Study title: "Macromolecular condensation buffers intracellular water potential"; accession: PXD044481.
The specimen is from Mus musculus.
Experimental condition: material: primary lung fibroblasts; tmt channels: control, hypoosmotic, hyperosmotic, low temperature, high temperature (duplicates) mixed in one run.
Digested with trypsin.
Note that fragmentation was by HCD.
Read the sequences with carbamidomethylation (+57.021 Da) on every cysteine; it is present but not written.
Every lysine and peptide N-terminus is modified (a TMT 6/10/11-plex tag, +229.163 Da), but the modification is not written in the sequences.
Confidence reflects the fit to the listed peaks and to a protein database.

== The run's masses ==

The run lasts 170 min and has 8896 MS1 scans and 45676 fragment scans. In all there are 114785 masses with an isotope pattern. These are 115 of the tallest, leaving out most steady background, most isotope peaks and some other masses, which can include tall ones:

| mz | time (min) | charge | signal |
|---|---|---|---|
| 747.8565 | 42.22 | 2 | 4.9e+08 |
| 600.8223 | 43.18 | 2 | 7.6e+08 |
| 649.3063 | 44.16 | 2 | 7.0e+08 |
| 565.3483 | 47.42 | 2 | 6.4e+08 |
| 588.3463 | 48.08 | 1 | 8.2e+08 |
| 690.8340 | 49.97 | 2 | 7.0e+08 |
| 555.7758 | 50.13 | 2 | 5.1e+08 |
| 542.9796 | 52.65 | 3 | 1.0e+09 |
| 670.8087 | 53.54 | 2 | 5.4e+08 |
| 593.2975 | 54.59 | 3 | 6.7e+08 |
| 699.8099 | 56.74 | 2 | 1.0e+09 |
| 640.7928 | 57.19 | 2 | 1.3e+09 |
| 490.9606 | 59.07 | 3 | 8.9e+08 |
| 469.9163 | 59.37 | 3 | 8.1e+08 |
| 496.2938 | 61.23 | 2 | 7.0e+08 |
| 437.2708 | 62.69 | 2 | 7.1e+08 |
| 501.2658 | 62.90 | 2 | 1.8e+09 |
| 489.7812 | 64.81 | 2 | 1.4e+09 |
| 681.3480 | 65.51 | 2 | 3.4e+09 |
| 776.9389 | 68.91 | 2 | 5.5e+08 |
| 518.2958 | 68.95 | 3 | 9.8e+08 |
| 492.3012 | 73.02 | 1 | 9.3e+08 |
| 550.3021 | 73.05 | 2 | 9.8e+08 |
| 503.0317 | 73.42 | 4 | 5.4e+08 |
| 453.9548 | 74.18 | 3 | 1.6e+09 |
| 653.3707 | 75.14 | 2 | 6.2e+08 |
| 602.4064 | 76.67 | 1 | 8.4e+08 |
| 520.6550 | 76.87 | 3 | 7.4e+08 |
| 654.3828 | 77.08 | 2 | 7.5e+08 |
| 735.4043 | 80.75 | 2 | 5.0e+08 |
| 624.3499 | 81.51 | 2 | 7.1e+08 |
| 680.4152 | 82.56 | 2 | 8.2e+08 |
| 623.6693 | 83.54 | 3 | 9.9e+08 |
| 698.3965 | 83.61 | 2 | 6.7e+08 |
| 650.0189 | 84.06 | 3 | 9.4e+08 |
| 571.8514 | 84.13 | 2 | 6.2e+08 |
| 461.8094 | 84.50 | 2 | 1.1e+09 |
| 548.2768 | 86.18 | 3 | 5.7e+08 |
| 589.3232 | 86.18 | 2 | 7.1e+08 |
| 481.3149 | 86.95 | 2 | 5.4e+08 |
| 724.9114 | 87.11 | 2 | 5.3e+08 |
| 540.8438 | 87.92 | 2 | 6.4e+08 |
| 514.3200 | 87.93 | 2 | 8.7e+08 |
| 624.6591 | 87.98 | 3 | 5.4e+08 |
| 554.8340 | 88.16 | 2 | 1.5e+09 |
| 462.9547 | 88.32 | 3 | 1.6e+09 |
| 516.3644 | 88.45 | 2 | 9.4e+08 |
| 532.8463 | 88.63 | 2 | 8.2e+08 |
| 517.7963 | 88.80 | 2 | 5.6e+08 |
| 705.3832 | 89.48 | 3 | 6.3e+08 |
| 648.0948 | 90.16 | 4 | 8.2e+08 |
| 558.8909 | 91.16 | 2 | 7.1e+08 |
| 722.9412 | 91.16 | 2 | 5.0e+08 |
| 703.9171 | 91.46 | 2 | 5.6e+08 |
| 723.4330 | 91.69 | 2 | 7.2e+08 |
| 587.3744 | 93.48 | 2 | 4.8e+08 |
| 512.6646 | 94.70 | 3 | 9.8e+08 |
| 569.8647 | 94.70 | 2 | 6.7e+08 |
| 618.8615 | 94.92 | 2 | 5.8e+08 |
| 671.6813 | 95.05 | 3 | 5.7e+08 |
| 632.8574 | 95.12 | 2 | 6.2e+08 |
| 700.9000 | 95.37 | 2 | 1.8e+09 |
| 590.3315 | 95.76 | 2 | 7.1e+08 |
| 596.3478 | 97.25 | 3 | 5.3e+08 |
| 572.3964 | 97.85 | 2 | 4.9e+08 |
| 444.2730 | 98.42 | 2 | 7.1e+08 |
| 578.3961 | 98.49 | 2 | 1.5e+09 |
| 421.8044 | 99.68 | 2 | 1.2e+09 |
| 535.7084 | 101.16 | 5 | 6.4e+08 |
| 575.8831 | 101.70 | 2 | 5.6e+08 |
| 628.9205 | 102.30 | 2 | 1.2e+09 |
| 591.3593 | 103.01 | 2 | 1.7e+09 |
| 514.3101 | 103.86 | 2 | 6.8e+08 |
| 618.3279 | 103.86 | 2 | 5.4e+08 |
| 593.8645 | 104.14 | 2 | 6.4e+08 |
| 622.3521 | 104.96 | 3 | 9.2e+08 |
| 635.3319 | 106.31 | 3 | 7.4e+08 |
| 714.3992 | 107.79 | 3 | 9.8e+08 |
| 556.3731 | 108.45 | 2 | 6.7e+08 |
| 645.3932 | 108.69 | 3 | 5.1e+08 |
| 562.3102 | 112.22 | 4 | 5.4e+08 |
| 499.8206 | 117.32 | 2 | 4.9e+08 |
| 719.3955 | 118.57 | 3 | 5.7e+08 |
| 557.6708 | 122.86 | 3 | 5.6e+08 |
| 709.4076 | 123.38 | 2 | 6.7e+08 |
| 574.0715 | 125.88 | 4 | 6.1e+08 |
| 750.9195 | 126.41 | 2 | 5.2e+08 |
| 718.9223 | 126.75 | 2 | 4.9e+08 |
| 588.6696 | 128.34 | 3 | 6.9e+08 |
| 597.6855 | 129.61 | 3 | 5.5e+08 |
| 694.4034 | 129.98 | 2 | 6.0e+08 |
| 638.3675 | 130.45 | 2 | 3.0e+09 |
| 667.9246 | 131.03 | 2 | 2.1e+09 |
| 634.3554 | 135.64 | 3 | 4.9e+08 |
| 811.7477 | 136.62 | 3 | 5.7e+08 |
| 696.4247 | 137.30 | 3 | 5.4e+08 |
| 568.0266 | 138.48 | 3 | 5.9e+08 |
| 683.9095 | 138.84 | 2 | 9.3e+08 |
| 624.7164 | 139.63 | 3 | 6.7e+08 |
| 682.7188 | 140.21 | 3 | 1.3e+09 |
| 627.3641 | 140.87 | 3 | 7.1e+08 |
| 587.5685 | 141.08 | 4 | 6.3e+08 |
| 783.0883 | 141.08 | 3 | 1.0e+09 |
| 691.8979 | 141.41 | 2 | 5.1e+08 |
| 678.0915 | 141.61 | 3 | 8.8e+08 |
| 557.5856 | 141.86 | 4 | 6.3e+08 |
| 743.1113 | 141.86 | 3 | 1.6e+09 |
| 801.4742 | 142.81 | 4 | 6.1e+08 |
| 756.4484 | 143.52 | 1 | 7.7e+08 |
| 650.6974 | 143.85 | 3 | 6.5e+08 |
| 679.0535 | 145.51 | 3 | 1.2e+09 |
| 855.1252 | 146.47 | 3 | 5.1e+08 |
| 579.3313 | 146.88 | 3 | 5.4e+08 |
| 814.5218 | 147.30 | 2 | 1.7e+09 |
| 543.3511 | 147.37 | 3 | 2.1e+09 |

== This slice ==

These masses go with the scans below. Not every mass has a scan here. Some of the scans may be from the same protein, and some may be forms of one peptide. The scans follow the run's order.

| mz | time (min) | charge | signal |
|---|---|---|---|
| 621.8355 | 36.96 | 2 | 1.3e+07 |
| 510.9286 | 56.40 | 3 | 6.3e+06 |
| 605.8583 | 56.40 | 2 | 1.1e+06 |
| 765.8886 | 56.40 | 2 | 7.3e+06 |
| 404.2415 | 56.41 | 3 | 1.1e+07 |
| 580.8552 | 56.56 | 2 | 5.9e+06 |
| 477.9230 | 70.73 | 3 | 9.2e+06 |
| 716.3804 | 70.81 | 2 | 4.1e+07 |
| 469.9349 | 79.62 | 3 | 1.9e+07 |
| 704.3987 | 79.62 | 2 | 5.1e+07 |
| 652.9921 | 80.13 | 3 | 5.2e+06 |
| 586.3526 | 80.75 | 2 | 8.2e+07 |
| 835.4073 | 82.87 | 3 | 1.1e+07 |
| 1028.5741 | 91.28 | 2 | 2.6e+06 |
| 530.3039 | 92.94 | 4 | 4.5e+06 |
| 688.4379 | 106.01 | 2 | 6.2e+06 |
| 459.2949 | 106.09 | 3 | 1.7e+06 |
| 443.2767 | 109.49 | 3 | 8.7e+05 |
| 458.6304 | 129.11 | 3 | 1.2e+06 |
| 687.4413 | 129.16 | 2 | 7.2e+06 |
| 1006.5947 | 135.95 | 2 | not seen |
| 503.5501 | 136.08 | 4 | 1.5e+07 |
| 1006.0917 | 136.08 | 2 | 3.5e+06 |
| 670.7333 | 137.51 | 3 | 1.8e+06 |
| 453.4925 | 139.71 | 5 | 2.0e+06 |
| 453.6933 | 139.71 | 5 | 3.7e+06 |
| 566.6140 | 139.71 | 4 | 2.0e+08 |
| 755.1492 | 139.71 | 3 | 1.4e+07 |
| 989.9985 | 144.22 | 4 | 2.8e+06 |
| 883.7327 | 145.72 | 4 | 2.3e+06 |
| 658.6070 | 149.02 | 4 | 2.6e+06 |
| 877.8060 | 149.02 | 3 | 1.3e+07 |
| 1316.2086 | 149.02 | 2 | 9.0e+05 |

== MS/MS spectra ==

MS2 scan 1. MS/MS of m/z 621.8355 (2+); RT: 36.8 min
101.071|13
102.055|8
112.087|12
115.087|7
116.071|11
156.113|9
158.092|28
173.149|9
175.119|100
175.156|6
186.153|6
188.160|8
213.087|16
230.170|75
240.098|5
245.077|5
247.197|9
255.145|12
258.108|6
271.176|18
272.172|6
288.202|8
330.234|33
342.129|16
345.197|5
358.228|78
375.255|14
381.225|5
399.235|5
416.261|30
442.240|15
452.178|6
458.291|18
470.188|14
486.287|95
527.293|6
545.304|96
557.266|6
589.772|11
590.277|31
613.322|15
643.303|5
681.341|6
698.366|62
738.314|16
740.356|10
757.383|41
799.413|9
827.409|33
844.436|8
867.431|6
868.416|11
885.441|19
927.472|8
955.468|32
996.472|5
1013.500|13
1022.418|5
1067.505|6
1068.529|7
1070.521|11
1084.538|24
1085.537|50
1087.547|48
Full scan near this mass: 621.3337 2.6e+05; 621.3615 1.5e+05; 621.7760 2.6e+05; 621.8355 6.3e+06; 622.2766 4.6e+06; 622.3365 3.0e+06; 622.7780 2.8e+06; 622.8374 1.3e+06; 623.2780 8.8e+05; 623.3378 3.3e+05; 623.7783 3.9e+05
Peak annotations: y1 = 175.119 | y2 = 288.202 | y3 = 416.261 | y4 = 545.304 | y6 = 757.383 | y7 = 885.441 | b1 = 358.228 | b2 = 486.287 | b4 = 698.366 | b5 = 827.409 | b6 = 955.468 | y1-NH3 = 158.092 | y2-NH3 = 271.176 | y3-NH3 = 399.235 | y4-H2O = 527.293 | y5-NH3 = 643.303 | y6-NH3 = 740.356 | y7-H2O = 867.431 | y7-NH3 = 868.416 | b4-NH3 = 681.341 | a1 = 330.234 | a2 = 458.291 | a5 = 799.413 | a6 = 927.472 | prec-NH3++ = 613.322 | int PD = 213.087 | int EQ-H2O = 240.098 | int DE = 245.077 | int EQ = 258.108 | int PDE = 342.129 | int QPDE = 470.188 | immonium Q = 101.071 | immonium E = 102.055 | immonium R-NH3 = 112.087 | tag ion = 230.170
Proposed peptides:
1. QQPDEQLR [99%]

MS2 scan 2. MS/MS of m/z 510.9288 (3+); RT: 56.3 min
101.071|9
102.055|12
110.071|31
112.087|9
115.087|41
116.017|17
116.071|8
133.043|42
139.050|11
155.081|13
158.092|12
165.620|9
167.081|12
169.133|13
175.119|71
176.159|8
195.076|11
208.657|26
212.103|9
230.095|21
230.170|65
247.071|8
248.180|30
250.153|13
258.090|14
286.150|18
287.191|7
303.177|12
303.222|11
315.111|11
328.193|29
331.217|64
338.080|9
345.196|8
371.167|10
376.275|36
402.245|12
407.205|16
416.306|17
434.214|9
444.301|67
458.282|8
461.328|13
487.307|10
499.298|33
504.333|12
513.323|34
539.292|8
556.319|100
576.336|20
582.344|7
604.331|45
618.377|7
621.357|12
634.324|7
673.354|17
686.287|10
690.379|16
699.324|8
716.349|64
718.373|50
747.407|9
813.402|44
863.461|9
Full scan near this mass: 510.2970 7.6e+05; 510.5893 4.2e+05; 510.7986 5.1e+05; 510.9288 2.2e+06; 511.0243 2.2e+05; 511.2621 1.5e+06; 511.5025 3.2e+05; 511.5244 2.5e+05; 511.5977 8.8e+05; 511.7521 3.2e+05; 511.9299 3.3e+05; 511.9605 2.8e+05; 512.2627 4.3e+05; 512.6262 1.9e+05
Peak annotations: y1 = 175.119 | y2 = 303.177 | y3 = 402.245 | y4 = 499.298 | y4++ = 250.153 | y5 = 556.319 | y6 = 716.349 | y7 = 813.402 | y7++ = 407.205 | b1 = 331.217 | b2 = 444.301 | b3 = 604.331 | b4 = 718.373 | y1-NH3 = 158.092 | y2-NH3 = 286.150 | y5-NH3 = 539.292 | y6-NH3 = 699.324 | a1 = 303.222 | a2 = 416.306 | a3 = 576.336 | a4 = 690.379 | int GP = 155.081 | int NP = 212.103 | int PC-CO = 230.095 | int PC = 258.090 | int PCG = 315.111 | immonium Q = 101.071 | immonium R-NH3 = 112.087 | immonium C(cam) = 133.043 | tag ion = 230.170
Proposed peptides:
1. TICNPCGPVQR [99%]

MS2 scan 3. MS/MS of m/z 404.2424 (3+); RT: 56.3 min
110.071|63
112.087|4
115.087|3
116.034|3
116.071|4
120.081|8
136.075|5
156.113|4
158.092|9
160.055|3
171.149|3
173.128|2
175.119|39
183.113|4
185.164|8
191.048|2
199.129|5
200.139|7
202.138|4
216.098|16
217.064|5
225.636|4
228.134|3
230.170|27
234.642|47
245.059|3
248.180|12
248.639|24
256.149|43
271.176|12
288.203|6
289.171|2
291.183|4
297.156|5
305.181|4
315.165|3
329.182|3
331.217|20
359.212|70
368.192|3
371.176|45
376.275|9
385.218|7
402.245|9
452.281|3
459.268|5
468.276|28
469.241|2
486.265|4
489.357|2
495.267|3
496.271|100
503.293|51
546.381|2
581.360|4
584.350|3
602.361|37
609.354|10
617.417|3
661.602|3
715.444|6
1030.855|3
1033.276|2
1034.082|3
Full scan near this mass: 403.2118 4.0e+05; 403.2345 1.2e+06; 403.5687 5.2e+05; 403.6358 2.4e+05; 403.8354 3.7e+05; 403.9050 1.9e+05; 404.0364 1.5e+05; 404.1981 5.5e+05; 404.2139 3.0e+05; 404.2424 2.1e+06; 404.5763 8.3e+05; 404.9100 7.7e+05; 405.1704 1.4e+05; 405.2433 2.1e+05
Peak annotations: y1 = 175.119 | y2 = 288.203 | y3 = 402.245 | y4 = 503.293 | y5 = 602.361 | y6 = 715.444 | b1 = 359.212 | b2 = 496.271 | b2++ = 248.639 | b3 = 609.354 | b3++ = 305.181 | y1-NH3 = 158.092 | y2-NH3 = 271.176 | y3-NH3 = 385.218 | y4-NH3 = 486.265 | y5-H2O = 584.350 | a1 = 331.217 | a2 = 468.276 | a3 = 581.360 | int NI-CO = 200.139 | int TN = 216.098 | int NI = 228.134 | int VTN-H2O = 297.156 | int VTN = 315.165 | int TNI = 329.182 | immonium H = 110.071 | immonium R-NH3 = 112.087 | tag ion = 230.170
Proposed peptides:
1. EHLVTNIR [99%]

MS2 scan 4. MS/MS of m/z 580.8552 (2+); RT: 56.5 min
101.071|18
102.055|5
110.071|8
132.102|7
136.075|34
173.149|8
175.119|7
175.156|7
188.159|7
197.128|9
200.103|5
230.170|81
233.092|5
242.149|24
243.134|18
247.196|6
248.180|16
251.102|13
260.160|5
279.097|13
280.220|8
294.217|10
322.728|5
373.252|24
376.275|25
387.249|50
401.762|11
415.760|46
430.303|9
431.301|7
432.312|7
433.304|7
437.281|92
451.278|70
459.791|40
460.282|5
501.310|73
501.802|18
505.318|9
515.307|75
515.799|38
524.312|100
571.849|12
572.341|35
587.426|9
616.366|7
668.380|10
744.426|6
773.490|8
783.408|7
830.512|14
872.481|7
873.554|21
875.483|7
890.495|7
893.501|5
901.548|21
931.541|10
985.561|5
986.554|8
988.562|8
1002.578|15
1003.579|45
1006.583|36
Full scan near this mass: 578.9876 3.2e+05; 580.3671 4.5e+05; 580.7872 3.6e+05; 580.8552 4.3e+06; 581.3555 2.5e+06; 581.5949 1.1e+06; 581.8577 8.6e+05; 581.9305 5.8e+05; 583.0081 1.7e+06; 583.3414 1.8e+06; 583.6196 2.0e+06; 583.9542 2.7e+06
Peak annotations: y1 = 132.102 | y2 = 260.160 | b1 = 587.426 | b3 = 773.490 | b4 = 830.512 | b4++ = 415.760 | b5 = 901.548 | b5++ = 451.278 | b6++ = 515.307 | y2-H2O = 242.149 | y2-NH3 = 243.134 | a5 = 873.554 | prec-H2O++ = 571.849 | prec-NH3++ = 572.341 | immonium Q = 101.071 | immonium E = 102.055 | tag ion = 230.170
Proposed peptides:
1. KGEGAQL [95%]

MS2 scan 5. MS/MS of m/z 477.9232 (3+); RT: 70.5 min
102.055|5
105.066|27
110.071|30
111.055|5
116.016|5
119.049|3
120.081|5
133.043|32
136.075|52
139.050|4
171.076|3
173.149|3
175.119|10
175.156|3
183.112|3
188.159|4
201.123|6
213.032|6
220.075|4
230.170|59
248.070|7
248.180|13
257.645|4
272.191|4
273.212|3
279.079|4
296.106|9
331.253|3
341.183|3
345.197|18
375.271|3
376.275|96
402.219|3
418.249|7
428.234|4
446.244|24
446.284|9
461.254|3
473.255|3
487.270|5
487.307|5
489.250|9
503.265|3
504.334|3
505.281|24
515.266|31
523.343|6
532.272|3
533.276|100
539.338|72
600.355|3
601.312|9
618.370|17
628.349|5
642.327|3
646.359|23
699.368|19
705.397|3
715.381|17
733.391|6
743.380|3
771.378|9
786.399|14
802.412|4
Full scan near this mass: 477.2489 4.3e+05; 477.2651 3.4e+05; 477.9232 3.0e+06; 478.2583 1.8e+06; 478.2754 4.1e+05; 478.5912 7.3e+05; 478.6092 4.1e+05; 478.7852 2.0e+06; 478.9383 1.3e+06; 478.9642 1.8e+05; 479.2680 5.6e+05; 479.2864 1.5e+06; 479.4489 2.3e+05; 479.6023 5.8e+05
Peak annotations: y1 = 376.275 | y2 = 539.338 | y3 = 699.368 | y4 = 786.399 | b1 = 345.197 | b2 = 446.244 | b3 = 533.276 | b4 = 646.359 | b5 = 733.391 | b2-H2O = 428.234 | b3-H2O = 515.266 | b4-H2O = 628.349 | b5-H2O = 715.381 | a2 = 418.249 | a3 = 505.281 | a5 = 705.397 | int SI-H2O = 183.112 | int SI = 201.123 | int SC-CO = 220.075 | int SC = 248.070 | immonium C(cam) = 133.043 | immonium Y = 136.075 | tag ion = 230.170
Proposed peptides:
1. DTSISCYK [99%]

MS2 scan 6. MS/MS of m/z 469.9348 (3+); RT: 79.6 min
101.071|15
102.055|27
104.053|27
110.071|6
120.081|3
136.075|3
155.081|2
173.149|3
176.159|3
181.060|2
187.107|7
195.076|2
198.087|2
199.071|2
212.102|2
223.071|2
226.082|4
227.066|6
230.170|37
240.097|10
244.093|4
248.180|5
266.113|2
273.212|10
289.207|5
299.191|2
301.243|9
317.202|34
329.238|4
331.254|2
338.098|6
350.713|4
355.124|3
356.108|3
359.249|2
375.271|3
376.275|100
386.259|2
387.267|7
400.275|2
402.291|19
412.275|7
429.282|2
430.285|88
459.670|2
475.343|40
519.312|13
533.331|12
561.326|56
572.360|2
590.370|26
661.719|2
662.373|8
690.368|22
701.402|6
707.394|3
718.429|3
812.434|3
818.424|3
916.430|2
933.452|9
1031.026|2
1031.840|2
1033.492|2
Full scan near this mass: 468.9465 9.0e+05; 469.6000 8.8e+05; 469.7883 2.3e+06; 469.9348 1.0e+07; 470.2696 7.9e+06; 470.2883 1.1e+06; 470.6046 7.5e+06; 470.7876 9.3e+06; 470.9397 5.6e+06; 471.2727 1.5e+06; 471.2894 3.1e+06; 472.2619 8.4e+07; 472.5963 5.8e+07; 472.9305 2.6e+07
Peak annotations: y1 = 376.275 | y2 = 475.343 | y3 = 590.370 | y4 = 718.429 | b1 = 317.202 | b2 = 430.285 | b3 = 561.326 | b4 = 690.368 | b5 = 818.424 | b6 = 933.452 | y1-NH3 = 359.249 | y3-H2O = 572.360 | y4-NH3 = 701.402 | y4-H2O++ = 350.713 | b2-H2O = 412.275 | b6-NH3 = 916.430 | a1 = 289.207 | a2 = 402.291 | a3 = 533.331 | a4 = 662.373 | int QD = 244.093 | immonium Q = 101.071 | immonium E = 102.055 | immonium M = 104.053 | tag ion = 230.170
Proposed peptides:
1. SLMEQDVK [99%]

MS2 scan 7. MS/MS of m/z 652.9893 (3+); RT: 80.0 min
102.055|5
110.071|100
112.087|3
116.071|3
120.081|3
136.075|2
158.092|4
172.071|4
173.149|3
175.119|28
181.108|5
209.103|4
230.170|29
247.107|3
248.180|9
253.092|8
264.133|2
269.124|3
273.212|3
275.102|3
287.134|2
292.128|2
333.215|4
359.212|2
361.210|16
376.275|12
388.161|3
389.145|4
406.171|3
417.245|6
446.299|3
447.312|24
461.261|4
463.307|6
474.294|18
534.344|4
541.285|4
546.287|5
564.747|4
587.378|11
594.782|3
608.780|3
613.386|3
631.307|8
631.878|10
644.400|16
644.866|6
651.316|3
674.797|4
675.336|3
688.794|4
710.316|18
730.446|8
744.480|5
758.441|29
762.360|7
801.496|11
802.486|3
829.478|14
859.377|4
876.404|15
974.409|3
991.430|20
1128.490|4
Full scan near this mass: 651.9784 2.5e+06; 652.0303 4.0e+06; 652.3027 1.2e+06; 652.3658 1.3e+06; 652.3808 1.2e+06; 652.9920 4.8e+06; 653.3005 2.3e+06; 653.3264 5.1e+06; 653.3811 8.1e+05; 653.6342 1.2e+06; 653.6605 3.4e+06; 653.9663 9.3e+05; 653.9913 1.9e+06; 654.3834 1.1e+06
Peak annotations: y1 = 175.119 | y3 = 417.245 | y4 = 546.287 | y6 = 762.360 | y7 = 876.404 | y8 = 991.430 | y9 = 1128.490 | y9++ = 564.747 | b1 = 361.210 | b2 = 474.294 | b3 = 587.378 | b4 = 644.400 | b5 = 758.441 | b6 = 829.478 | b8++ = 541.285 | y1-NH3 = 158.092 | y2-NH3 = 287.134 | y7-NH3 = 859.377 | y8-NH3 = 974.409 | a1 = 333.215 | a2 = 446.299 | a5 = 730.446 | int GN = 172.071 | int AH-CO = 181.108 | int AH = 209.103 | int HD = 253.092 | immonium E = 102.055 | immonium H = 110.071 | immonium R-NH3 = 112.087 | tag ion = 230.170
Proposed peptides:
1. MILGNAHDNSEELER [99%]

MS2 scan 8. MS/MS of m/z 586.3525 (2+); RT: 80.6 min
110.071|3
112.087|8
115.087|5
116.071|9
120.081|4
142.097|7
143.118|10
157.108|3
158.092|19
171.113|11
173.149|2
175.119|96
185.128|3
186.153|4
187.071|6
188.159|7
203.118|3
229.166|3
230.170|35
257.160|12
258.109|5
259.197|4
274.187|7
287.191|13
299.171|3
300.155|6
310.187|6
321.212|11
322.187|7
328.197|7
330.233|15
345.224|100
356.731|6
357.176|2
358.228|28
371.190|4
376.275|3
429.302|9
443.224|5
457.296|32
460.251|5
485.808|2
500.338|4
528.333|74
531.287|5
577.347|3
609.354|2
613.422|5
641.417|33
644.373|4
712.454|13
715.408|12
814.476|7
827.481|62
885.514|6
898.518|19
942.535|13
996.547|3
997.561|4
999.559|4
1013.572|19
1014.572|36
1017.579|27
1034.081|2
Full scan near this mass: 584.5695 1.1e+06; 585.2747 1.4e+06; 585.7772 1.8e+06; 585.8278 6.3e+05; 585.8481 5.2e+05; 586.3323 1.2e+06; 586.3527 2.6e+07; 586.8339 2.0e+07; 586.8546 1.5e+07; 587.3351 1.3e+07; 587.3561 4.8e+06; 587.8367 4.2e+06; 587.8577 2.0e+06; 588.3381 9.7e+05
Peak annotations: y1 = 175.119 | y2 = 274.187 | y3 = 345.224 | y4 = 460.251 | y5 = 531.287 | y6 = 644.373 | y7 = 715.408 | y8 = 814.476 | y9 = 885.514 | b1 = 287.191 | b2 = 358.228 | b3 = 457.296 | b4 = 528.333 | b5 = 641.417 | b6 = 712.454 | b7 = 827.481 | b8 = 898.518 | y1-H2O = 157.108 | y1-NH3 = 158.092 | y2-NH3 = 257.160 | y3-NH3 = 328.197 | y4-NH3 = 443.224 | a1 = 259.197 | a2 = 330.233 | a3 = 429.302 | a4 = 500.338 | a5 = 613.422 | prec-H2O++ = 577.347 | int AV-CO = 143.118 | int AV = 171.113 | int AI = 185.128 | int AD = 187.071 | int ADA = 258.109 | int IAD = 300.155 | int ADAV = 357.176 | int AIAD = 371.190 | immonium R-NH3 = 112.087 | tag ion = 230.170
Proposed peptides:
1. GAVAIADAVR [99%]

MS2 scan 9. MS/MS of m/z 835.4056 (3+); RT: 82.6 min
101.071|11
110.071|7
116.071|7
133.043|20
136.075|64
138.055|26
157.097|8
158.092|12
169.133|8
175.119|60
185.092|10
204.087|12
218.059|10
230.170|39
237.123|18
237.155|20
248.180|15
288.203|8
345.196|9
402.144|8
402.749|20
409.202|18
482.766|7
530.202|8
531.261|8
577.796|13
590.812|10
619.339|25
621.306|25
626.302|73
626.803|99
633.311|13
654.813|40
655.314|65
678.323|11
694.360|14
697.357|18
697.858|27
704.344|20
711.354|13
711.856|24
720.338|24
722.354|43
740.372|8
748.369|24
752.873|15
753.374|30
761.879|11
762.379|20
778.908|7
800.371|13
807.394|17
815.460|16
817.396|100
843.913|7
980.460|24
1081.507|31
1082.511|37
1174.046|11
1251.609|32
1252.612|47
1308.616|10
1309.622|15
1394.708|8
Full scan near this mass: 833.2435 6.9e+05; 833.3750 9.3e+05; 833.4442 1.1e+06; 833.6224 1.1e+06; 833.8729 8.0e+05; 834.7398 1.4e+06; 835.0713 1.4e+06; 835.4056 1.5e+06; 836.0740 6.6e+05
Peak annotations: y1 = 175.119 | y2 = 288.203 | y5 = 633.311 | y6 = 720.338 | y7 = 817.396 | y7++ = 409.202 | y8 = 980.460 | y9 = 1081.507 | b2++ = 237.155 | b9++ = 626.302 | b10 = 1308.616 | b10++ = 654.813 | b11++ = 711.354 | b12++ = 761.879 | y1-NH3 = 158.092 | y7-NH3 = 800.371 | b3-NH3 = 619.339 | b5-NH3 = 815.460 | b12-H2O++ = 752.873 | prec++ = 1251.609 | int PS-CO = 157.097 | int PS = 185.092 | int CG = 218.059 | int PSGC = 402.144 | int PSGCQ = 530.202 | immonium Q = 101.071 | immonium C(cam) = 133.043 | immonium Y = 136.075 | tag ion = 230.170 | b9++ iso1 = 626.803 | b10++ iso1 = 655.314 | b11++ iso1 = 711.856 | b12-H2O++ iso1 = 753.374 | b12++ iso1 = 762.379 | y9 iso1 = 1082.511 | b10 iso1 = 1309.622
Proposed peptides:
1. SRYPVCGSN[Deamidated]GITYPSGCQLR with an M+2 precursor [90%]

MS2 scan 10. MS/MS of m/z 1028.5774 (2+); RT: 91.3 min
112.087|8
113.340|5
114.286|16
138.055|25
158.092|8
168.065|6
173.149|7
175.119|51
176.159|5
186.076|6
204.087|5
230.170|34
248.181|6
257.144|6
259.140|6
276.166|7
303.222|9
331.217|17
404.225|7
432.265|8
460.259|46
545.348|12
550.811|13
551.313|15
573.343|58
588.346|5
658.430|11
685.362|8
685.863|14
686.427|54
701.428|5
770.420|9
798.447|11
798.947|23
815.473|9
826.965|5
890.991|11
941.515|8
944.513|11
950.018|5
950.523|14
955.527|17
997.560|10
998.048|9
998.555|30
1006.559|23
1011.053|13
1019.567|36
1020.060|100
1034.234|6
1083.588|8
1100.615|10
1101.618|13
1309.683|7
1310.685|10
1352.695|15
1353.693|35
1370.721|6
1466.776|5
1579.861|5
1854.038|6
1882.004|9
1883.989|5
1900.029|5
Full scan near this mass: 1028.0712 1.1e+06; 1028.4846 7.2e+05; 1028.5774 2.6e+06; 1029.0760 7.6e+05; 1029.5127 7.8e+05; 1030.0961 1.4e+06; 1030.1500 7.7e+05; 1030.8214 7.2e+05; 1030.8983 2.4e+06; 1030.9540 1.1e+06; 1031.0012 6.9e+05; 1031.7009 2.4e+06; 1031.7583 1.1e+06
Peak annotations: y1 = 175.119 | y2 = 276.166 | y3 = 404.225 | y5 = 588.346 | y6 = 701.428 | y7 = 815.473 | y8 = 944.513 | y9 = 1100.615 | y9++ = 550.811 | y12++ = 685.362 | y14++ = 798.447 | b1 = 331.217 | b2 = 460.259 | b3 = 573.343 | b4 = 686.427 | b7 = 955.527 | y1-NH3 = 158.092 | y2-NH3 = 259.140 | y9-NH3 = 1083.588 | y12-NH3 = 1352.695 | a1 = 303.222 | a2 = 432.265 | a3 = 545.348 | a4 = 658.430 | prec-NH3++ = 1019.567 | immonium R-NH3 = 112.087 | tag ion = 230.170 | y9++ iso1 = 551.313 | y12++ iso1 = 685.863 | y14++ iso1 = 798.947 | prec-NH3++ iso1 = 1020.060 | y9 iso1 = 1101.618 | y12-NH3 iso1 = 1353.693
Proposed peptides:
1. TELLPGDRENLAIQTR with an M+1 precursor [99%]

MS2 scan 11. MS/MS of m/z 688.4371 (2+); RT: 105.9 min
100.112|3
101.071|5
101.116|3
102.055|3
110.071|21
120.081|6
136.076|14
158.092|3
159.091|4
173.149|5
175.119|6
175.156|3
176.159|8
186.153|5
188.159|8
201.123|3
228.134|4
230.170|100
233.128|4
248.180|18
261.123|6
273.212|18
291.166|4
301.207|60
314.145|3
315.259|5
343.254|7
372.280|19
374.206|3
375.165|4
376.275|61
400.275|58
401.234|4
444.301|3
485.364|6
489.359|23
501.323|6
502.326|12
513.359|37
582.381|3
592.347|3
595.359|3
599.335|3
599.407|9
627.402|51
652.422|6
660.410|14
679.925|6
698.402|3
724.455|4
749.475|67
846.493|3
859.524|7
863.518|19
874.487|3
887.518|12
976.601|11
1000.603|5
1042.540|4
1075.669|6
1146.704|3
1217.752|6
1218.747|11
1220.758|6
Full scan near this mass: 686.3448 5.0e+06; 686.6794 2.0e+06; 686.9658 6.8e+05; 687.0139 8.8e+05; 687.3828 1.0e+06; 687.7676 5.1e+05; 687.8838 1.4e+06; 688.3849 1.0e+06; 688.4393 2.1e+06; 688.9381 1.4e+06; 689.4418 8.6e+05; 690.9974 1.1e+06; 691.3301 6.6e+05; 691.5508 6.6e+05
Peak annotations: y1 = 376.275 | y2 = 489.359 | y3 = 652.422 | y4 = 749.475 | y5 = 863.518 | y6 = 976.601 | y7 = 1075.669 | b1 = 301.207 | b2 = 400.275 | b3 = 513.359 | b4 = 627.402 | b5 = 724.455 | b6 = 887.518 | b7 = 1000.603 | y5-NH3 = 846.493 | a1 = 273.212 | a2 = 372.280 | a3 = 485.364 | a4 = 599.407 | a6 = 859.524 | prec-NH3++ = 679.925 | int LN = 228.134 | int PY-CO = 233.128 | int PY = 261.123 | int PYI = 374.206 | int NPY = 375.165 | immonium Y = 136.076 | tag ion = 230.170
Proposed peptides:
1. AVLNPYIK [99%]

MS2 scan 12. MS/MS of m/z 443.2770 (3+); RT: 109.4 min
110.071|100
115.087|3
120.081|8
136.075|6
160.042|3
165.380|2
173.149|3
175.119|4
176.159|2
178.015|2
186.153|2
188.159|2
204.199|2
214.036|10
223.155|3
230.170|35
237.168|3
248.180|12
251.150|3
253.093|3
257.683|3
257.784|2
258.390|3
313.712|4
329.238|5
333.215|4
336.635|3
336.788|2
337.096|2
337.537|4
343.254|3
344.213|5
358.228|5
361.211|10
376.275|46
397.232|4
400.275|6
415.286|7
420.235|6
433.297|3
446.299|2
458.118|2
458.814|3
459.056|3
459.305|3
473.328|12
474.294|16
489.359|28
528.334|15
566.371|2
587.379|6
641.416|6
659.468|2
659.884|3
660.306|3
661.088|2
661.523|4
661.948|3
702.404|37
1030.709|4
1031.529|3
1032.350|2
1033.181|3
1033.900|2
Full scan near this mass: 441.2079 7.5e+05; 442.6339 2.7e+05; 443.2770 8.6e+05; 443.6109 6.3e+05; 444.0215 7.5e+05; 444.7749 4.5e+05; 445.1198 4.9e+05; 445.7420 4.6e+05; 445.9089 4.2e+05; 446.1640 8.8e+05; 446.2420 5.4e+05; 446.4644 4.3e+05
Peak annotations: y1 = 376.275 | y2 = 489.359 | y3++ = 313.712 | b1 = 361.211 | b2 = 474.294 | b3 = 587.379 | b4 = 702.404 | b5++ = 420.235 | a1 = 333.215 | a2 = 446.299 | int HL-CO = 223.155 | int HL = 251.150 | int DH = 253.093 | immonium H = 110.071 | tag ion = 230.170
Proposed peptides:
1. MLLDHLK [98%]

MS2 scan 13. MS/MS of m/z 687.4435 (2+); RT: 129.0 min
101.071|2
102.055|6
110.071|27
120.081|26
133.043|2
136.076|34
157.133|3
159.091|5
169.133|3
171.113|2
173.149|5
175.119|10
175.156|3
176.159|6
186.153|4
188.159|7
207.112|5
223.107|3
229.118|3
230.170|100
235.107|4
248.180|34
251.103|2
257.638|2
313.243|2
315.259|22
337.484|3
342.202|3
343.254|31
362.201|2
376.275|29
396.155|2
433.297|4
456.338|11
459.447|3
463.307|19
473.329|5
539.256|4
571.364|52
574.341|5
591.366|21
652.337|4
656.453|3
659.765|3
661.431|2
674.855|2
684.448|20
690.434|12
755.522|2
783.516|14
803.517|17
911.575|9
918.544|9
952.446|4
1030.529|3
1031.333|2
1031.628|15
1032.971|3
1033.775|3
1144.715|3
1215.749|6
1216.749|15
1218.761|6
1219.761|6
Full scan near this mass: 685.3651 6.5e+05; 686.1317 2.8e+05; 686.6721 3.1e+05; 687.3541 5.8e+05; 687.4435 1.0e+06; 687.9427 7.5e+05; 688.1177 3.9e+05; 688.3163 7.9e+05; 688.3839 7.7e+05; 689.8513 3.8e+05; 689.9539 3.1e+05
Peak annotations: y1 = 376.275 | y2 = 463.307 | y3 = 591.366 | y4 = 690.434 | y5 = 803.517 | y6 = 918.544 | y7 = 1031.628 | b1 = 343.254 | b2 = 456.338 | b3 = 571.364 | b4 = 684.448 | b5 = 783.516 | b6 = 911.575 | y3-NH3 = 574.341 | a1 = 315.259 | a4 = 656.453 | a5 = 755.522 | int LD = 229.118 | int LDL = 342.202 | immonium Q = 101.071 | tag ion = 230.170
Proposed peptides:
1. ILDLVQSK [99%]

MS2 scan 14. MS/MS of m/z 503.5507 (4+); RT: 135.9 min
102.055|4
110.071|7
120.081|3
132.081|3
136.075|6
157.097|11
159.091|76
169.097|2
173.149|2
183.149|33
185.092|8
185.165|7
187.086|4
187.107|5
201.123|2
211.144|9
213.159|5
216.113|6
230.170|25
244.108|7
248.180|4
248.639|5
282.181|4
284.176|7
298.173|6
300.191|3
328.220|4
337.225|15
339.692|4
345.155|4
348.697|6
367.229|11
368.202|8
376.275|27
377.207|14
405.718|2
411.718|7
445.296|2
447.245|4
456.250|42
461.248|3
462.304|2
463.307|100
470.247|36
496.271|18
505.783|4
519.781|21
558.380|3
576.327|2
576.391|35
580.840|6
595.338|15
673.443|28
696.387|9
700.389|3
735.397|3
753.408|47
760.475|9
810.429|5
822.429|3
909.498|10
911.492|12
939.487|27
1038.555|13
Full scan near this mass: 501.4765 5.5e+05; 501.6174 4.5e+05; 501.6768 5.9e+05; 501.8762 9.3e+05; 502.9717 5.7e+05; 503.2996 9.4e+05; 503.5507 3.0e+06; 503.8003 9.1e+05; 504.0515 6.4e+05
Peak annotations: y1 = 376.275 | y2 = 463.307 | y3 = 576.391 | y4 = 673.443 | y4++ = 337.225 | y5 = 760.475 | b1 = 367.229 | b2 = 496.271 | b2++ = 248.639 | b3 = 595.338 | b3++ = 298.173 | b4 = 696.387 | b4++ = 348.697 | b5 = 753.408 | b5++ = 377.207 | b6 = 939.487 | b6++ = 470.247 | b7 = 1038.555 | b7++ = 519.781 | b8++ = 576.327 | y2-H2O = 445.296 | y3-H2O = 558.380 | y4-H2O++ = 328.220 | b4-H2O++ = 339.692 | b5-H2O = 735.397 | b5-H2O++ = 368.202 | a6 = 911.492 | int SP-CO = 157.097 | int VS-H2O = 169.097 | int PL-CO = 183.149 | int SP = 185.092 | int VL-CO = 185.165 | int VS = 187.107 | int VT = 201.123 | int PL = 211.144 | int VL = 213.159 | int GW-CO = 216.113 | int GW = 244.108 | int LVS-H2O = 282.181 | int LVS = 300.191 | int TGW = 345.155 | immonium E = 102.055 | immonium H = 110.071 | immonium W = 159.091 | tag ion = 230.170
Proposed peptides:
1. HEVTGWVLVSPLSK with an M+1 precursor [99%]

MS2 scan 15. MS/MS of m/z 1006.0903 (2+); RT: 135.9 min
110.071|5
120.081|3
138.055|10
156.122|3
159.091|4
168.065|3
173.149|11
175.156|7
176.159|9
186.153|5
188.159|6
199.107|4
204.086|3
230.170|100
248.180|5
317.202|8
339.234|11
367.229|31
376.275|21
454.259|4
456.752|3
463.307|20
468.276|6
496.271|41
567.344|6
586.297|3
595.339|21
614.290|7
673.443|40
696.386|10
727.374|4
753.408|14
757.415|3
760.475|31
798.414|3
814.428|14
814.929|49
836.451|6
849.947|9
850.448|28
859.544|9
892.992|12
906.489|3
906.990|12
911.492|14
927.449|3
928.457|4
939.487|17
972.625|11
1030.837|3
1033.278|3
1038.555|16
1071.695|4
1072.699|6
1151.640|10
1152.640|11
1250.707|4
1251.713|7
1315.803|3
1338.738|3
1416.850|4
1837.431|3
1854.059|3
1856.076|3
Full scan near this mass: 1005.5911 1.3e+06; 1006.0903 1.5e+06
Peak annotations: y1 = 376.275 | y2 = 463.307 | y4 = 673.443 | y5 = 760.475 | y6 = 859.544 | y7 = 972.625 | y8 = 1071.695 | b1 = 367.229 | b2 = 496.271 | b3 = 595.339 | b4 = 696.386 | b5 = 753.408 | b6 = 939.487 | b7 = 1038.555 | b8 = 1151.640 | b9 = 1250.707 | a1 = 339.234 | a2 = 468.276 | a3 = 567.344 | a6 = 911.492 | immonium H = 110.071 | immonium W = 159.091 | tag ion = 230.170 | y8 iso1 = 1072.699 | b8 iso1 = 1152.640 | b9 iso1 = 1251.713
Proposed peptides:
1. HEVTGWVLVSPLSK with an M+1 precursor [99%]

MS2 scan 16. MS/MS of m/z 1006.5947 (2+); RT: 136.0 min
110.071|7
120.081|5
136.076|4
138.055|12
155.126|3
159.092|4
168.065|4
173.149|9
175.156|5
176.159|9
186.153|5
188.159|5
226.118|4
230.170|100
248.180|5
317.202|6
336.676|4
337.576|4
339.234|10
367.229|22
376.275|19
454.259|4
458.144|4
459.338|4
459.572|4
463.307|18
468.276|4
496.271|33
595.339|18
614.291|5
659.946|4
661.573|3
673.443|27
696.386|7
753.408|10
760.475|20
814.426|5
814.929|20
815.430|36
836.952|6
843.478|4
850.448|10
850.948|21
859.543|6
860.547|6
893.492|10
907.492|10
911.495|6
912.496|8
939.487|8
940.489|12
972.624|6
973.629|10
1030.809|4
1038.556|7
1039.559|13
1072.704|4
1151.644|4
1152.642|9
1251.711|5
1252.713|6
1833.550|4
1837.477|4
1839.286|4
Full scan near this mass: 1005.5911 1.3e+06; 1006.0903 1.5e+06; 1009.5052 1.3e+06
Peak annotations: y1 = 376.275 | y2 = 463.307 | y4 = 673.443 | y5 = 760.475 | y6 = 859.543 | y7 = 972.624 | b1 = 367.229 | b2 = 496.271 | b3 = 595.339 | b4 = 696.386 | b5 = 753.408 | b6 = 939.487 | b7 = 1038.556 | b8 = 1151.644 | a1 = 339.234 | a2 = 468.276 | a6 = 911.495 | immonium H = 110.071 | immonium W = 159.092 | tag ion = 230.170 | y6 iso1 = 860.547 | a6 iso1 = 912.496 | b6 iso1 = 940.489 | y7 iso1 = 973.629 | b7 iso1 = 1039.559 | b8 iso1 = 1152.642
Proposed peptides:
1. HEVTGWVLVSPLSK with an M+2 precursor [99%]

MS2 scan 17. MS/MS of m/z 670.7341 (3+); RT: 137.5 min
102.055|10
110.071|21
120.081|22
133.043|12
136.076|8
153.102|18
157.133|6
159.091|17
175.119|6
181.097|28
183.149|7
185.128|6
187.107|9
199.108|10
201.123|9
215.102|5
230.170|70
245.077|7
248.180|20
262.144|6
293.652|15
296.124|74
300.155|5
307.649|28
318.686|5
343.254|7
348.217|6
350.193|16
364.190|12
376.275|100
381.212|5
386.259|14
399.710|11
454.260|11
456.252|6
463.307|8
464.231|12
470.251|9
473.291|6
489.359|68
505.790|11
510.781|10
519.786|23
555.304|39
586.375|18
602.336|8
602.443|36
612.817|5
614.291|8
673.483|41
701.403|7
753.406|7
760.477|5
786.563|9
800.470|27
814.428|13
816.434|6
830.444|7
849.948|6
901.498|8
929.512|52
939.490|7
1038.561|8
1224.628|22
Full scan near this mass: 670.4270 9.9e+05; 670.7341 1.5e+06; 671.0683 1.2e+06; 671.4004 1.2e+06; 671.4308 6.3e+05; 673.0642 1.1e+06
Peak annotations: y1 = 376.275 | y2 = 463.307 | y5 = 760.477 | b5 = 753.406 | b6 = 939.490 | b6++ = 470.251 | b7 = 1038.561 | b7++ = 519.786 | b7-H2O++ = 510.781 | immonium E = 102.055 | immonium H = 110.071 | immonium W = 159.091 | tag ion = 230.170
Proposed peptides:
1. HEVTGWVLVSPLSK [90%]

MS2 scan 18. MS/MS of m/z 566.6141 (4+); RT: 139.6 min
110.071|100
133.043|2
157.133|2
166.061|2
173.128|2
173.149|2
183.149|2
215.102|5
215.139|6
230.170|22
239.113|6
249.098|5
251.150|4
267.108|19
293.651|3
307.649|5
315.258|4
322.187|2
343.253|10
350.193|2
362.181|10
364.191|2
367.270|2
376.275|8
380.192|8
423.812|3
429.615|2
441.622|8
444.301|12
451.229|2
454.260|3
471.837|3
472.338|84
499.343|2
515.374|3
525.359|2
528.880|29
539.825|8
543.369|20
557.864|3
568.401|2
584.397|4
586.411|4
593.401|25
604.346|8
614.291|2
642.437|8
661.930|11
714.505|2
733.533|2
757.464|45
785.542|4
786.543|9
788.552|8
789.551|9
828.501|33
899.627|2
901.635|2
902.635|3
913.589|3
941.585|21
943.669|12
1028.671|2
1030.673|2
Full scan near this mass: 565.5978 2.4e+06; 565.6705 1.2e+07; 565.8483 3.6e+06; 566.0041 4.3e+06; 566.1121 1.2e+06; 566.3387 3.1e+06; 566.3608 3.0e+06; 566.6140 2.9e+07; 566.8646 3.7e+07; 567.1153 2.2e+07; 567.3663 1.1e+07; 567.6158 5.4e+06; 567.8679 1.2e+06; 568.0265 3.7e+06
Peak annotations: y1 = 376.275 | y2 = 733.533 | y2++ = 367.270 | y3++ = 423.812 | y4 = 943.669 | y4++ = 472.338 | y5++ = 528.880 | y6++ = 593.401 | y7++ = 661.930 | y7+++ = 441.622 | b1 = 343.253 | b2 = 444.301 | b3 = 543.369 | b4 = 642.437 | b5 = 757.464 | b6 = 828.501 | b7 = 941.585 | b8++ = 539.825 | b9++ = 604.346 | y6-H2O++ = 584.397 | b3-H2O = 525.359 | a1 = 315.258 | a3 = 515.374 | a7 = 913.589 | int VD = 215.102 | int HE-CO = 239.113 | int HE-H2O = 249.098 | int LH = 251.150 | int HE = 267.108 | int ALH = 322.187 | int LHE-H2O = 362.181 | int LHE = 380.192 | int ALHE = 451.229 | int PLK = 568.401 | immonium H = 110.071 | tag ion = 230.170
Proposed peptides:
1. ITVVDALHEIPLKK [99%]

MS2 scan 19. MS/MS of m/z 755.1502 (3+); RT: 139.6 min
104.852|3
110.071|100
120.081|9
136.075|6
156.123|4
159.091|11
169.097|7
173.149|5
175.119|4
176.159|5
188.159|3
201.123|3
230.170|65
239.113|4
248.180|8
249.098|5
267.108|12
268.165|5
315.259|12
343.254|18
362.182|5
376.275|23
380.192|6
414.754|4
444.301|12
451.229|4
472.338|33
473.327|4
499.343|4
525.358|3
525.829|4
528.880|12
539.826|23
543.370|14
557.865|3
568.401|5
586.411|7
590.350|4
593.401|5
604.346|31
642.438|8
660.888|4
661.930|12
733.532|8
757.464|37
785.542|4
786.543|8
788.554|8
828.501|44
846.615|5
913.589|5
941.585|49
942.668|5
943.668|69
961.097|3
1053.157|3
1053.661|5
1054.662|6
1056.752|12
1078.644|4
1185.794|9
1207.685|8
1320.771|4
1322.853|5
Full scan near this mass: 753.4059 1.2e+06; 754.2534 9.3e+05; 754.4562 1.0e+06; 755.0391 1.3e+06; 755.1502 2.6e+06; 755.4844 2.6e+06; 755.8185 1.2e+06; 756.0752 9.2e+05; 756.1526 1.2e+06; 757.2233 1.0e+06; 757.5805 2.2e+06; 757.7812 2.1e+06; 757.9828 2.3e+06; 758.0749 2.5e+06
Same neutral mass as scan 18, in a different charge state and at about the same time. Shared peaks include that scan's b9++, y1, y2, y4, y4++, y5++, y6++ and y7++.
Peak annotations: y1 = 376.275 | y2 = 733.532 | y3 = 846.615 | y4 = 943.668 | y4++ = 472.338 | y5 = 1056.752 | y5++ = 528.880 | y6 = 1185.794 | y6++ = 593.401 | y7 = 1322.853 | y7++ = 661.930 | y13++ = 961.097 | b1 = 343.254 | b2 = 444.301 | b3 = 543.370 | b4 = 642.438 | b5 = 757.464 | b6 = 828.501 | b7 = 941.585 | b8 = 1078.644 | b8++ = 539.826 | b9 = 1207.685 | b9++ = 604.346 | b10 = 1320.771 | b10++ = 660.888 | b3-H2O = 525.358 | a1 = 315.259 | a7 = 913.589 | int TV = 201.123 | int HE-CO = 239.113 | int HE-H2O = 249.098 | int HE = 267.108 | int LHE-H2O = 362.182 | int LHE = 380.192 | int ALHE = 451.229 | int PLK = 568.401 | immonium H = 110.071 | tag ion = 230.170
Proposed peptides:
1. ITVVDALHEIPLKK [99%]

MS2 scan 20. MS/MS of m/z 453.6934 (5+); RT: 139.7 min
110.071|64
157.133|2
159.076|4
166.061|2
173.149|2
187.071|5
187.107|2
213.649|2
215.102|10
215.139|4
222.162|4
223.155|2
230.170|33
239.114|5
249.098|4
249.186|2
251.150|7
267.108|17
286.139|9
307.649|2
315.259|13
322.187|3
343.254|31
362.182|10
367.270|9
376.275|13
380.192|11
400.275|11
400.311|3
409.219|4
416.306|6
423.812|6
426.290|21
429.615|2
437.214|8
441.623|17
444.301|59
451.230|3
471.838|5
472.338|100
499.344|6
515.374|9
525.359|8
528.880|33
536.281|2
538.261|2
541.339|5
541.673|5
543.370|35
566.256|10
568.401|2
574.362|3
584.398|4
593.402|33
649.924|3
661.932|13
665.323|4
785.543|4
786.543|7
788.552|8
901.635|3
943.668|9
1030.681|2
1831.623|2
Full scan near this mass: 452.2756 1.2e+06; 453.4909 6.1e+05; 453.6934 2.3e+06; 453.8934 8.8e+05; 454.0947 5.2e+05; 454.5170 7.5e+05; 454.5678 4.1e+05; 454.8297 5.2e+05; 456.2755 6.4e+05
Peak annotations: y1 = 376.275 | y2++ = 367.270 | y3++ = 423.812 | y4 = 943.668 | y4++ = 472.338 | y5++ = 528.880 | y6++ = 593.402 | y7++ = 661.932 | y7+++ = 441.623 | y10+++ = 541.339 | y11+++ = 574.362 | b1 = 343.254 | b2 = 444.301 | b3 = 543.370 | y6-H2O++ = 584.398 | b2-H2O = 426.290 | b3-H2O = 525.359 | a1 = 315.259 | a2 = 416.306 | a3 = 515.374 | int DA-CO = 159.076 | int DA = 187.071 | int VD-CO = 187.107 | int VD = 215.102 | int LH-CO = 223.155 | int HE-CO = 239.114 | int HE-H2O = 249.098 | int LH = 251.150 | int HE = 267.108 | int VDA = 286.139 | int ALH = 322.187 | int LHE-H2O = 362.182 | int LHE = 380.192 | int DALH = 437.214 | int ALHE = 451.230 | int PLK = 568.401 | immonium H = 110.071 | tag ion = 230.170 | y10+++ iso1 = 541.673
Proposed peptides:
1. ITVVDALHEIPLKK with an M+1 precursor [99%]

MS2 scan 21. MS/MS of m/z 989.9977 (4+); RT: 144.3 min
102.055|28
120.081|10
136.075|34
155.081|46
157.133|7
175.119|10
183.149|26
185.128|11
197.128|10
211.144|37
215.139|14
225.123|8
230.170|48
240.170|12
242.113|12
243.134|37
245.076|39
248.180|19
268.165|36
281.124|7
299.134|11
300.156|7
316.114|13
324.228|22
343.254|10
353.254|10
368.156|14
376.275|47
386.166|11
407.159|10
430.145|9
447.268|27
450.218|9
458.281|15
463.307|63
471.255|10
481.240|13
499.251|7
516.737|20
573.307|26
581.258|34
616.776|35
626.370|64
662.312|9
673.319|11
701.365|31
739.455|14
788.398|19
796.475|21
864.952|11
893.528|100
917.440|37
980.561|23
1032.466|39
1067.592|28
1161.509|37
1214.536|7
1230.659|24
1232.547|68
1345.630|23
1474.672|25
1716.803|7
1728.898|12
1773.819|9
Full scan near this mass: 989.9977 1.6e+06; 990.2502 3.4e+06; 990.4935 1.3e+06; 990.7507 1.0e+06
Peak annotations: y1 = 376.275 | y2 = 463.307 | y3 = 626.370 | y4 = 739.455 | y5 = 796.475 | y6 = 893.528 | y6++ = 447.268 | y7 = 980.561 | y8 = 1067.592 | y9 = 1230.659 | y15 = 1728.898 | y15++ = 864.952 | b1 = 343.254 | b2 = 458.281 | b3 = 573.307 | b4 = 701.365 | b5 = 788.398 | b6 = 917.440 | b7 = 1032.466 | b8 = 1161.509 | b9 = 1232.547 | b10 = 1345.630 | b11 = 1474.672 | b13 = 1716.803 | b14 = 1773.819 | b9-H2O = 1214.536 | int GP = 155.081 | int AL-CO = 157.133 | int PL-CO = 183.149 | int AL = 185.128 | int PL = 211.144 | int LE-CO = 215.139 | int LE-H2O = 225.123 | int PGS = 242.113 | int LE = 243.134 | int ED = 245.076 | int GPL = 268.165 | int PGSG = 299.134 | int LEG = 300.156 | int DEA = 316.114 | int PLI = 324.228 | int PGSGS = 386.166 | int PGSGSI = 499.251 | immonium E = 102.055 | immonium Y = 136.075 | tag ion = 230.170
Proposed peptides:
1. LDDQSEDEALELEGPLIMPGSGSIYSSPGLYSK with an M+1 precursor [99%]

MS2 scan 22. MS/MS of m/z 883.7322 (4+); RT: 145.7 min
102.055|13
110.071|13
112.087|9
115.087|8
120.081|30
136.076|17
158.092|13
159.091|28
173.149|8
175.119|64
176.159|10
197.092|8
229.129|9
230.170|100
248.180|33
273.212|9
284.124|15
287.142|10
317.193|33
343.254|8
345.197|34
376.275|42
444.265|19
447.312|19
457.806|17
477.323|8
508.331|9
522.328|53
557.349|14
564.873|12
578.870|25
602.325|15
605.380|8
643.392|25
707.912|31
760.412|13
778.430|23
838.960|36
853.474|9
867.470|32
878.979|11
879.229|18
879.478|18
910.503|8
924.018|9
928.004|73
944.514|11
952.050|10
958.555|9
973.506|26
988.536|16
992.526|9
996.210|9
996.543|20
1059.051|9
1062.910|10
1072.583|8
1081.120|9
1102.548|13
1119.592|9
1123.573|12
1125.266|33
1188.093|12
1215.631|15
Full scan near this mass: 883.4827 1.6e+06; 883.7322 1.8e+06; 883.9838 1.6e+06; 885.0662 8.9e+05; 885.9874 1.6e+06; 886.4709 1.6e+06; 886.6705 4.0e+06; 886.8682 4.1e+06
Peak annotations: y1 = 175.119 | y3 = 317.193 | y6 = 602.325 | y10 = 973.506 | y11 = 1102.548 | y12 = 1215.631 | y15++ = 778.430 | y18++ = 928.004 | y20++ = 1059.051 | y21++ = 1123.573 | y22++ = 1188.093 | y27+++ = 1062.910 | b1 = 345.197 | b2 = 444.265 | b3 = 557.349 | b4++ = 457.806 | b5++ = 522.328 | b6++ = 578.870 | b7++ = 643.392 | b8++ = 707.912 | b10++ = 838.960 | b11++ = 867.470 | b12++ = 924.018 | b13++ = 988.536 | b18+++ = 853.474 | b20+++ = 910.503 | b23+++ = 996.210 | y1-NH3 = 158.092 | y2-NH3 = 229.129 | prec-H2O++++ = 878.979 | prec-NH3++++ = 879.229 | immonium E = 102.055 | immonium R-NH3 = 112.087 | immonium F = 120.081 | tag ion = 230.170 | prec-NH3++++ iso1 = 879.478 | b23+++ iso1 = 996.543
Proposed peptides:
1. DVIKEIEEFDGLEALRLEGNTVGVEAAR with an M+1 precursor [99%]

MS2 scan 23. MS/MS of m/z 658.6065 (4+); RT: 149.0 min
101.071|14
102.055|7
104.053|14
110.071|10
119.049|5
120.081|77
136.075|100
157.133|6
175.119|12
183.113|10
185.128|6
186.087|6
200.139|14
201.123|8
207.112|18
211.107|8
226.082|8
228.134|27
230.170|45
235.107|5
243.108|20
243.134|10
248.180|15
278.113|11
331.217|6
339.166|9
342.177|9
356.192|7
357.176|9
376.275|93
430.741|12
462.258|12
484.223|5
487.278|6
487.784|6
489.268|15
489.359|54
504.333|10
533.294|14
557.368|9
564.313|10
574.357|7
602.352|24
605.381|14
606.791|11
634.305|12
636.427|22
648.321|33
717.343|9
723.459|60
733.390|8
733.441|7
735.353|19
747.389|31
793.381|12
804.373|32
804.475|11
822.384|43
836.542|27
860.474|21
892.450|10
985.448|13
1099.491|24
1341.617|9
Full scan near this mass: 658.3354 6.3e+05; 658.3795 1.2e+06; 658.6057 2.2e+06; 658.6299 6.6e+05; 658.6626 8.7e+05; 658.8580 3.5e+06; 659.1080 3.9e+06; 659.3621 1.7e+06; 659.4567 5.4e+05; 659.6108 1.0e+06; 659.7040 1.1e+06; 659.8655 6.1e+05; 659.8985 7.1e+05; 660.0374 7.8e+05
Peak annotations: y1 = 376.275 | y2 = 489.359 | y3 = 636.427 | y4 = 723.459 | y5 = 836.542 | b1 = 331.217 | b2 = 462.258 | b3 = 533.294 | b4 = 648.321 | b5 = 735.353 | b6 = 822.384 | b7 = 985.448 | b8 = 1099.491 | b10 = 1341.617 | b5-H2O = 717.343 | b6-H2O = 804.373 | int LS-H2O = 183.113 | int NL-CO = 200.139 | int LS = 201.123 | int SF-CO = 207.112 | int NL = 228.134 | int SF = 235.107 | int QN = 243.108 | int LE = 243.134 | int YN = 278.113 | int NLE-H2O = 339.166 | int VQN = 342.177 | int QNI = 356.192 | int NLE = 357.176 | immonium Q = 101.071 | immonium E = 102.055 | immonium M = 104.053 | immonium F = 120.081 | immonium Y = 136.075 | tag ion = 230.170
Proposed peptides:
1. TMADSSYNLEVQNILSFLK [99%]

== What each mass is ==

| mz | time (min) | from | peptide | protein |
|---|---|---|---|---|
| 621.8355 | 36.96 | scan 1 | QQPDEQLR | Hnrnpl |
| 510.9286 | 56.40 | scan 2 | TICNPCGPVQR | Hnrnpl |
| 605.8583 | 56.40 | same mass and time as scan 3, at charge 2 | EHLVTNIR | Nod1 |
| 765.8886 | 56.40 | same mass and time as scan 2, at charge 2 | TICNPCGPVQR | Hnrnpl |
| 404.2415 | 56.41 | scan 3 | EHLVTNIR | Nod1 |
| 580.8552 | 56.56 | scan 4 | KGEGAQL | Igfbp7 |
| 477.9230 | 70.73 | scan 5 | DTSISCYK | Fermt2 |
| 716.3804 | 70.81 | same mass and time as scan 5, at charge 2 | DTSISCYK | Fermt2 |
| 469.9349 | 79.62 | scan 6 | SLMEQDVK | Fermt2 |
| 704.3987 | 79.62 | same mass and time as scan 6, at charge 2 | SLMEQDVK | Fermt2 |
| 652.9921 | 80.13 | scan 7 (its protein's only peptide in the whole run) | MILGNAHDNSEELER | Ankrd44 (rests on one peptide) |
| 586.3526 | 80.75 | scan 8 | GAVAIADAVR | Rangap1 |
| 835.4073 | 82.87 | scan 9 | SRYPVCGSN[Deamidated]GITYPSGCQLR with an M+2 precursor | Igfbp7 |
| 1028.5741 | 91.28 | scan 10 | TELLPGDRENLAIQTR with an M+1 precursor | Igfbp7 |
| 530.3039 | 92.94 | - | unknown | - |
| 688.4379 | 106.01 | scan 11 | AVLNPYIK | Atp5po |
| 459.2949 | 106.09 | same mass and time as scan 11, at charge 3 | AVLNPYIK | Atp5po |
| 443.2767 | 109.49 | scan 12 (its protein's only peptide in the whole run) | MLLDHLK | Syde2 (rests on one peptide) |
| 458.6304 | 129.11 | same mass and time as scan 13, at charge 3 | ILDLVQSK | Nod1 |
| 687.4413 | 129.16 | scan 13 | ILDLVQSK | Nod1 |
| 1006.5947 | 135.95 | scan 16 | HEVTGWVLVSPLSK with an M+2 precursor | Igfbp7 |
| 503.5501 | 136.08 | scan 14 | HEVTGWVLVSPLSK with an M+1 precursor | Igfbp7 |
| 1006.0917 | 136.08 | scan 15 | HEVTGWVLVSPLSK with an M+1 precursor | Igfbp7 |
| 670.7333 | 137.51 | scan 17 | HEVTGWVLVSPLSK | Igfbp7 |
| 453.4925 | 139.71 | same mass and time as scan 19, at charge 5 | ITVVDALHEIPLKK | Igfbp7 |
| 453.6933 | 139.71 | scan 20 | ITVVDALHEIPLKK with an M+1 precursor | Igfbp7 |
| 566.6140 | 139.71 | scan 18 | ITVVDALHEIPLKK | Igfbp7 |
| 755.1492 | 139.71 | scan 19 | ITVVDALHEIPLKK | Igfbp7 |
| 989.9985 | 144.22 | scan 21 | LDDQSEDEALELEGPLIMPGSGSIYSSPGLYSK with an M+1 precursor | Fermt2 |
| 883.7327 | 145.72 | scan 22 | DVIKEIEEFDGLEALRLEGNTVGVEAAR with an M+1 precursor | Rangap1 |
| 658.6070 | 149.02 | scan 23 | TMADSSYNLEVQNILSFLK | Fermt2 |
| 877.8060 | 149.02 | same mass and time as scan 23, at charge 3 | TMADSSYNLEVQNILSFLK | Fermt2 |
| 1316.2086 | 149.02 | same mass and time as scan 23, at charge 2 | TMADSSYNLEVQNILSFLK | Fermt2 |

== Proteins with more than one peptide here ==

- Scans 1 and 2: 2 peptides of Heterogeneous nuclear ribonucleoprotein L (Hnrnpl, Q8R081). These scans cover residues 20-27 and 210-220 of its 586 residues.
- Scans 3 and 13: 2 peptides of Nucleotide-binding oligomerization domain-containing protein 1 (Nod1, Q8BHB0). These scans cover residues 28-35 and 71-78 of its 953 residues.
- Scans 4, 9, 10, 14, 15, 16, 17, 18, 19 and 20: 5 peptides of Insulin-like growth factor-binding protein 7 (Igfbp7, Q61581). These scans cover residues 114-133, 205-220, 226-239 and 262-281 of its 281 residues.
- Scans 5, 6, 21 and 23: 4 peptides of Fermitin family homolog 2 (Fermt2, Q8CIB5). These scans cover residues 155-187, 258-265, 401-408 and 479-497 of its 680 residues.
- Scans 8 and 22: 2 peptides of Ran GTPase-activating protein 1 (Rangap1, P46061). These scans cover residues 40-67 and 280-289 of its 589 residues.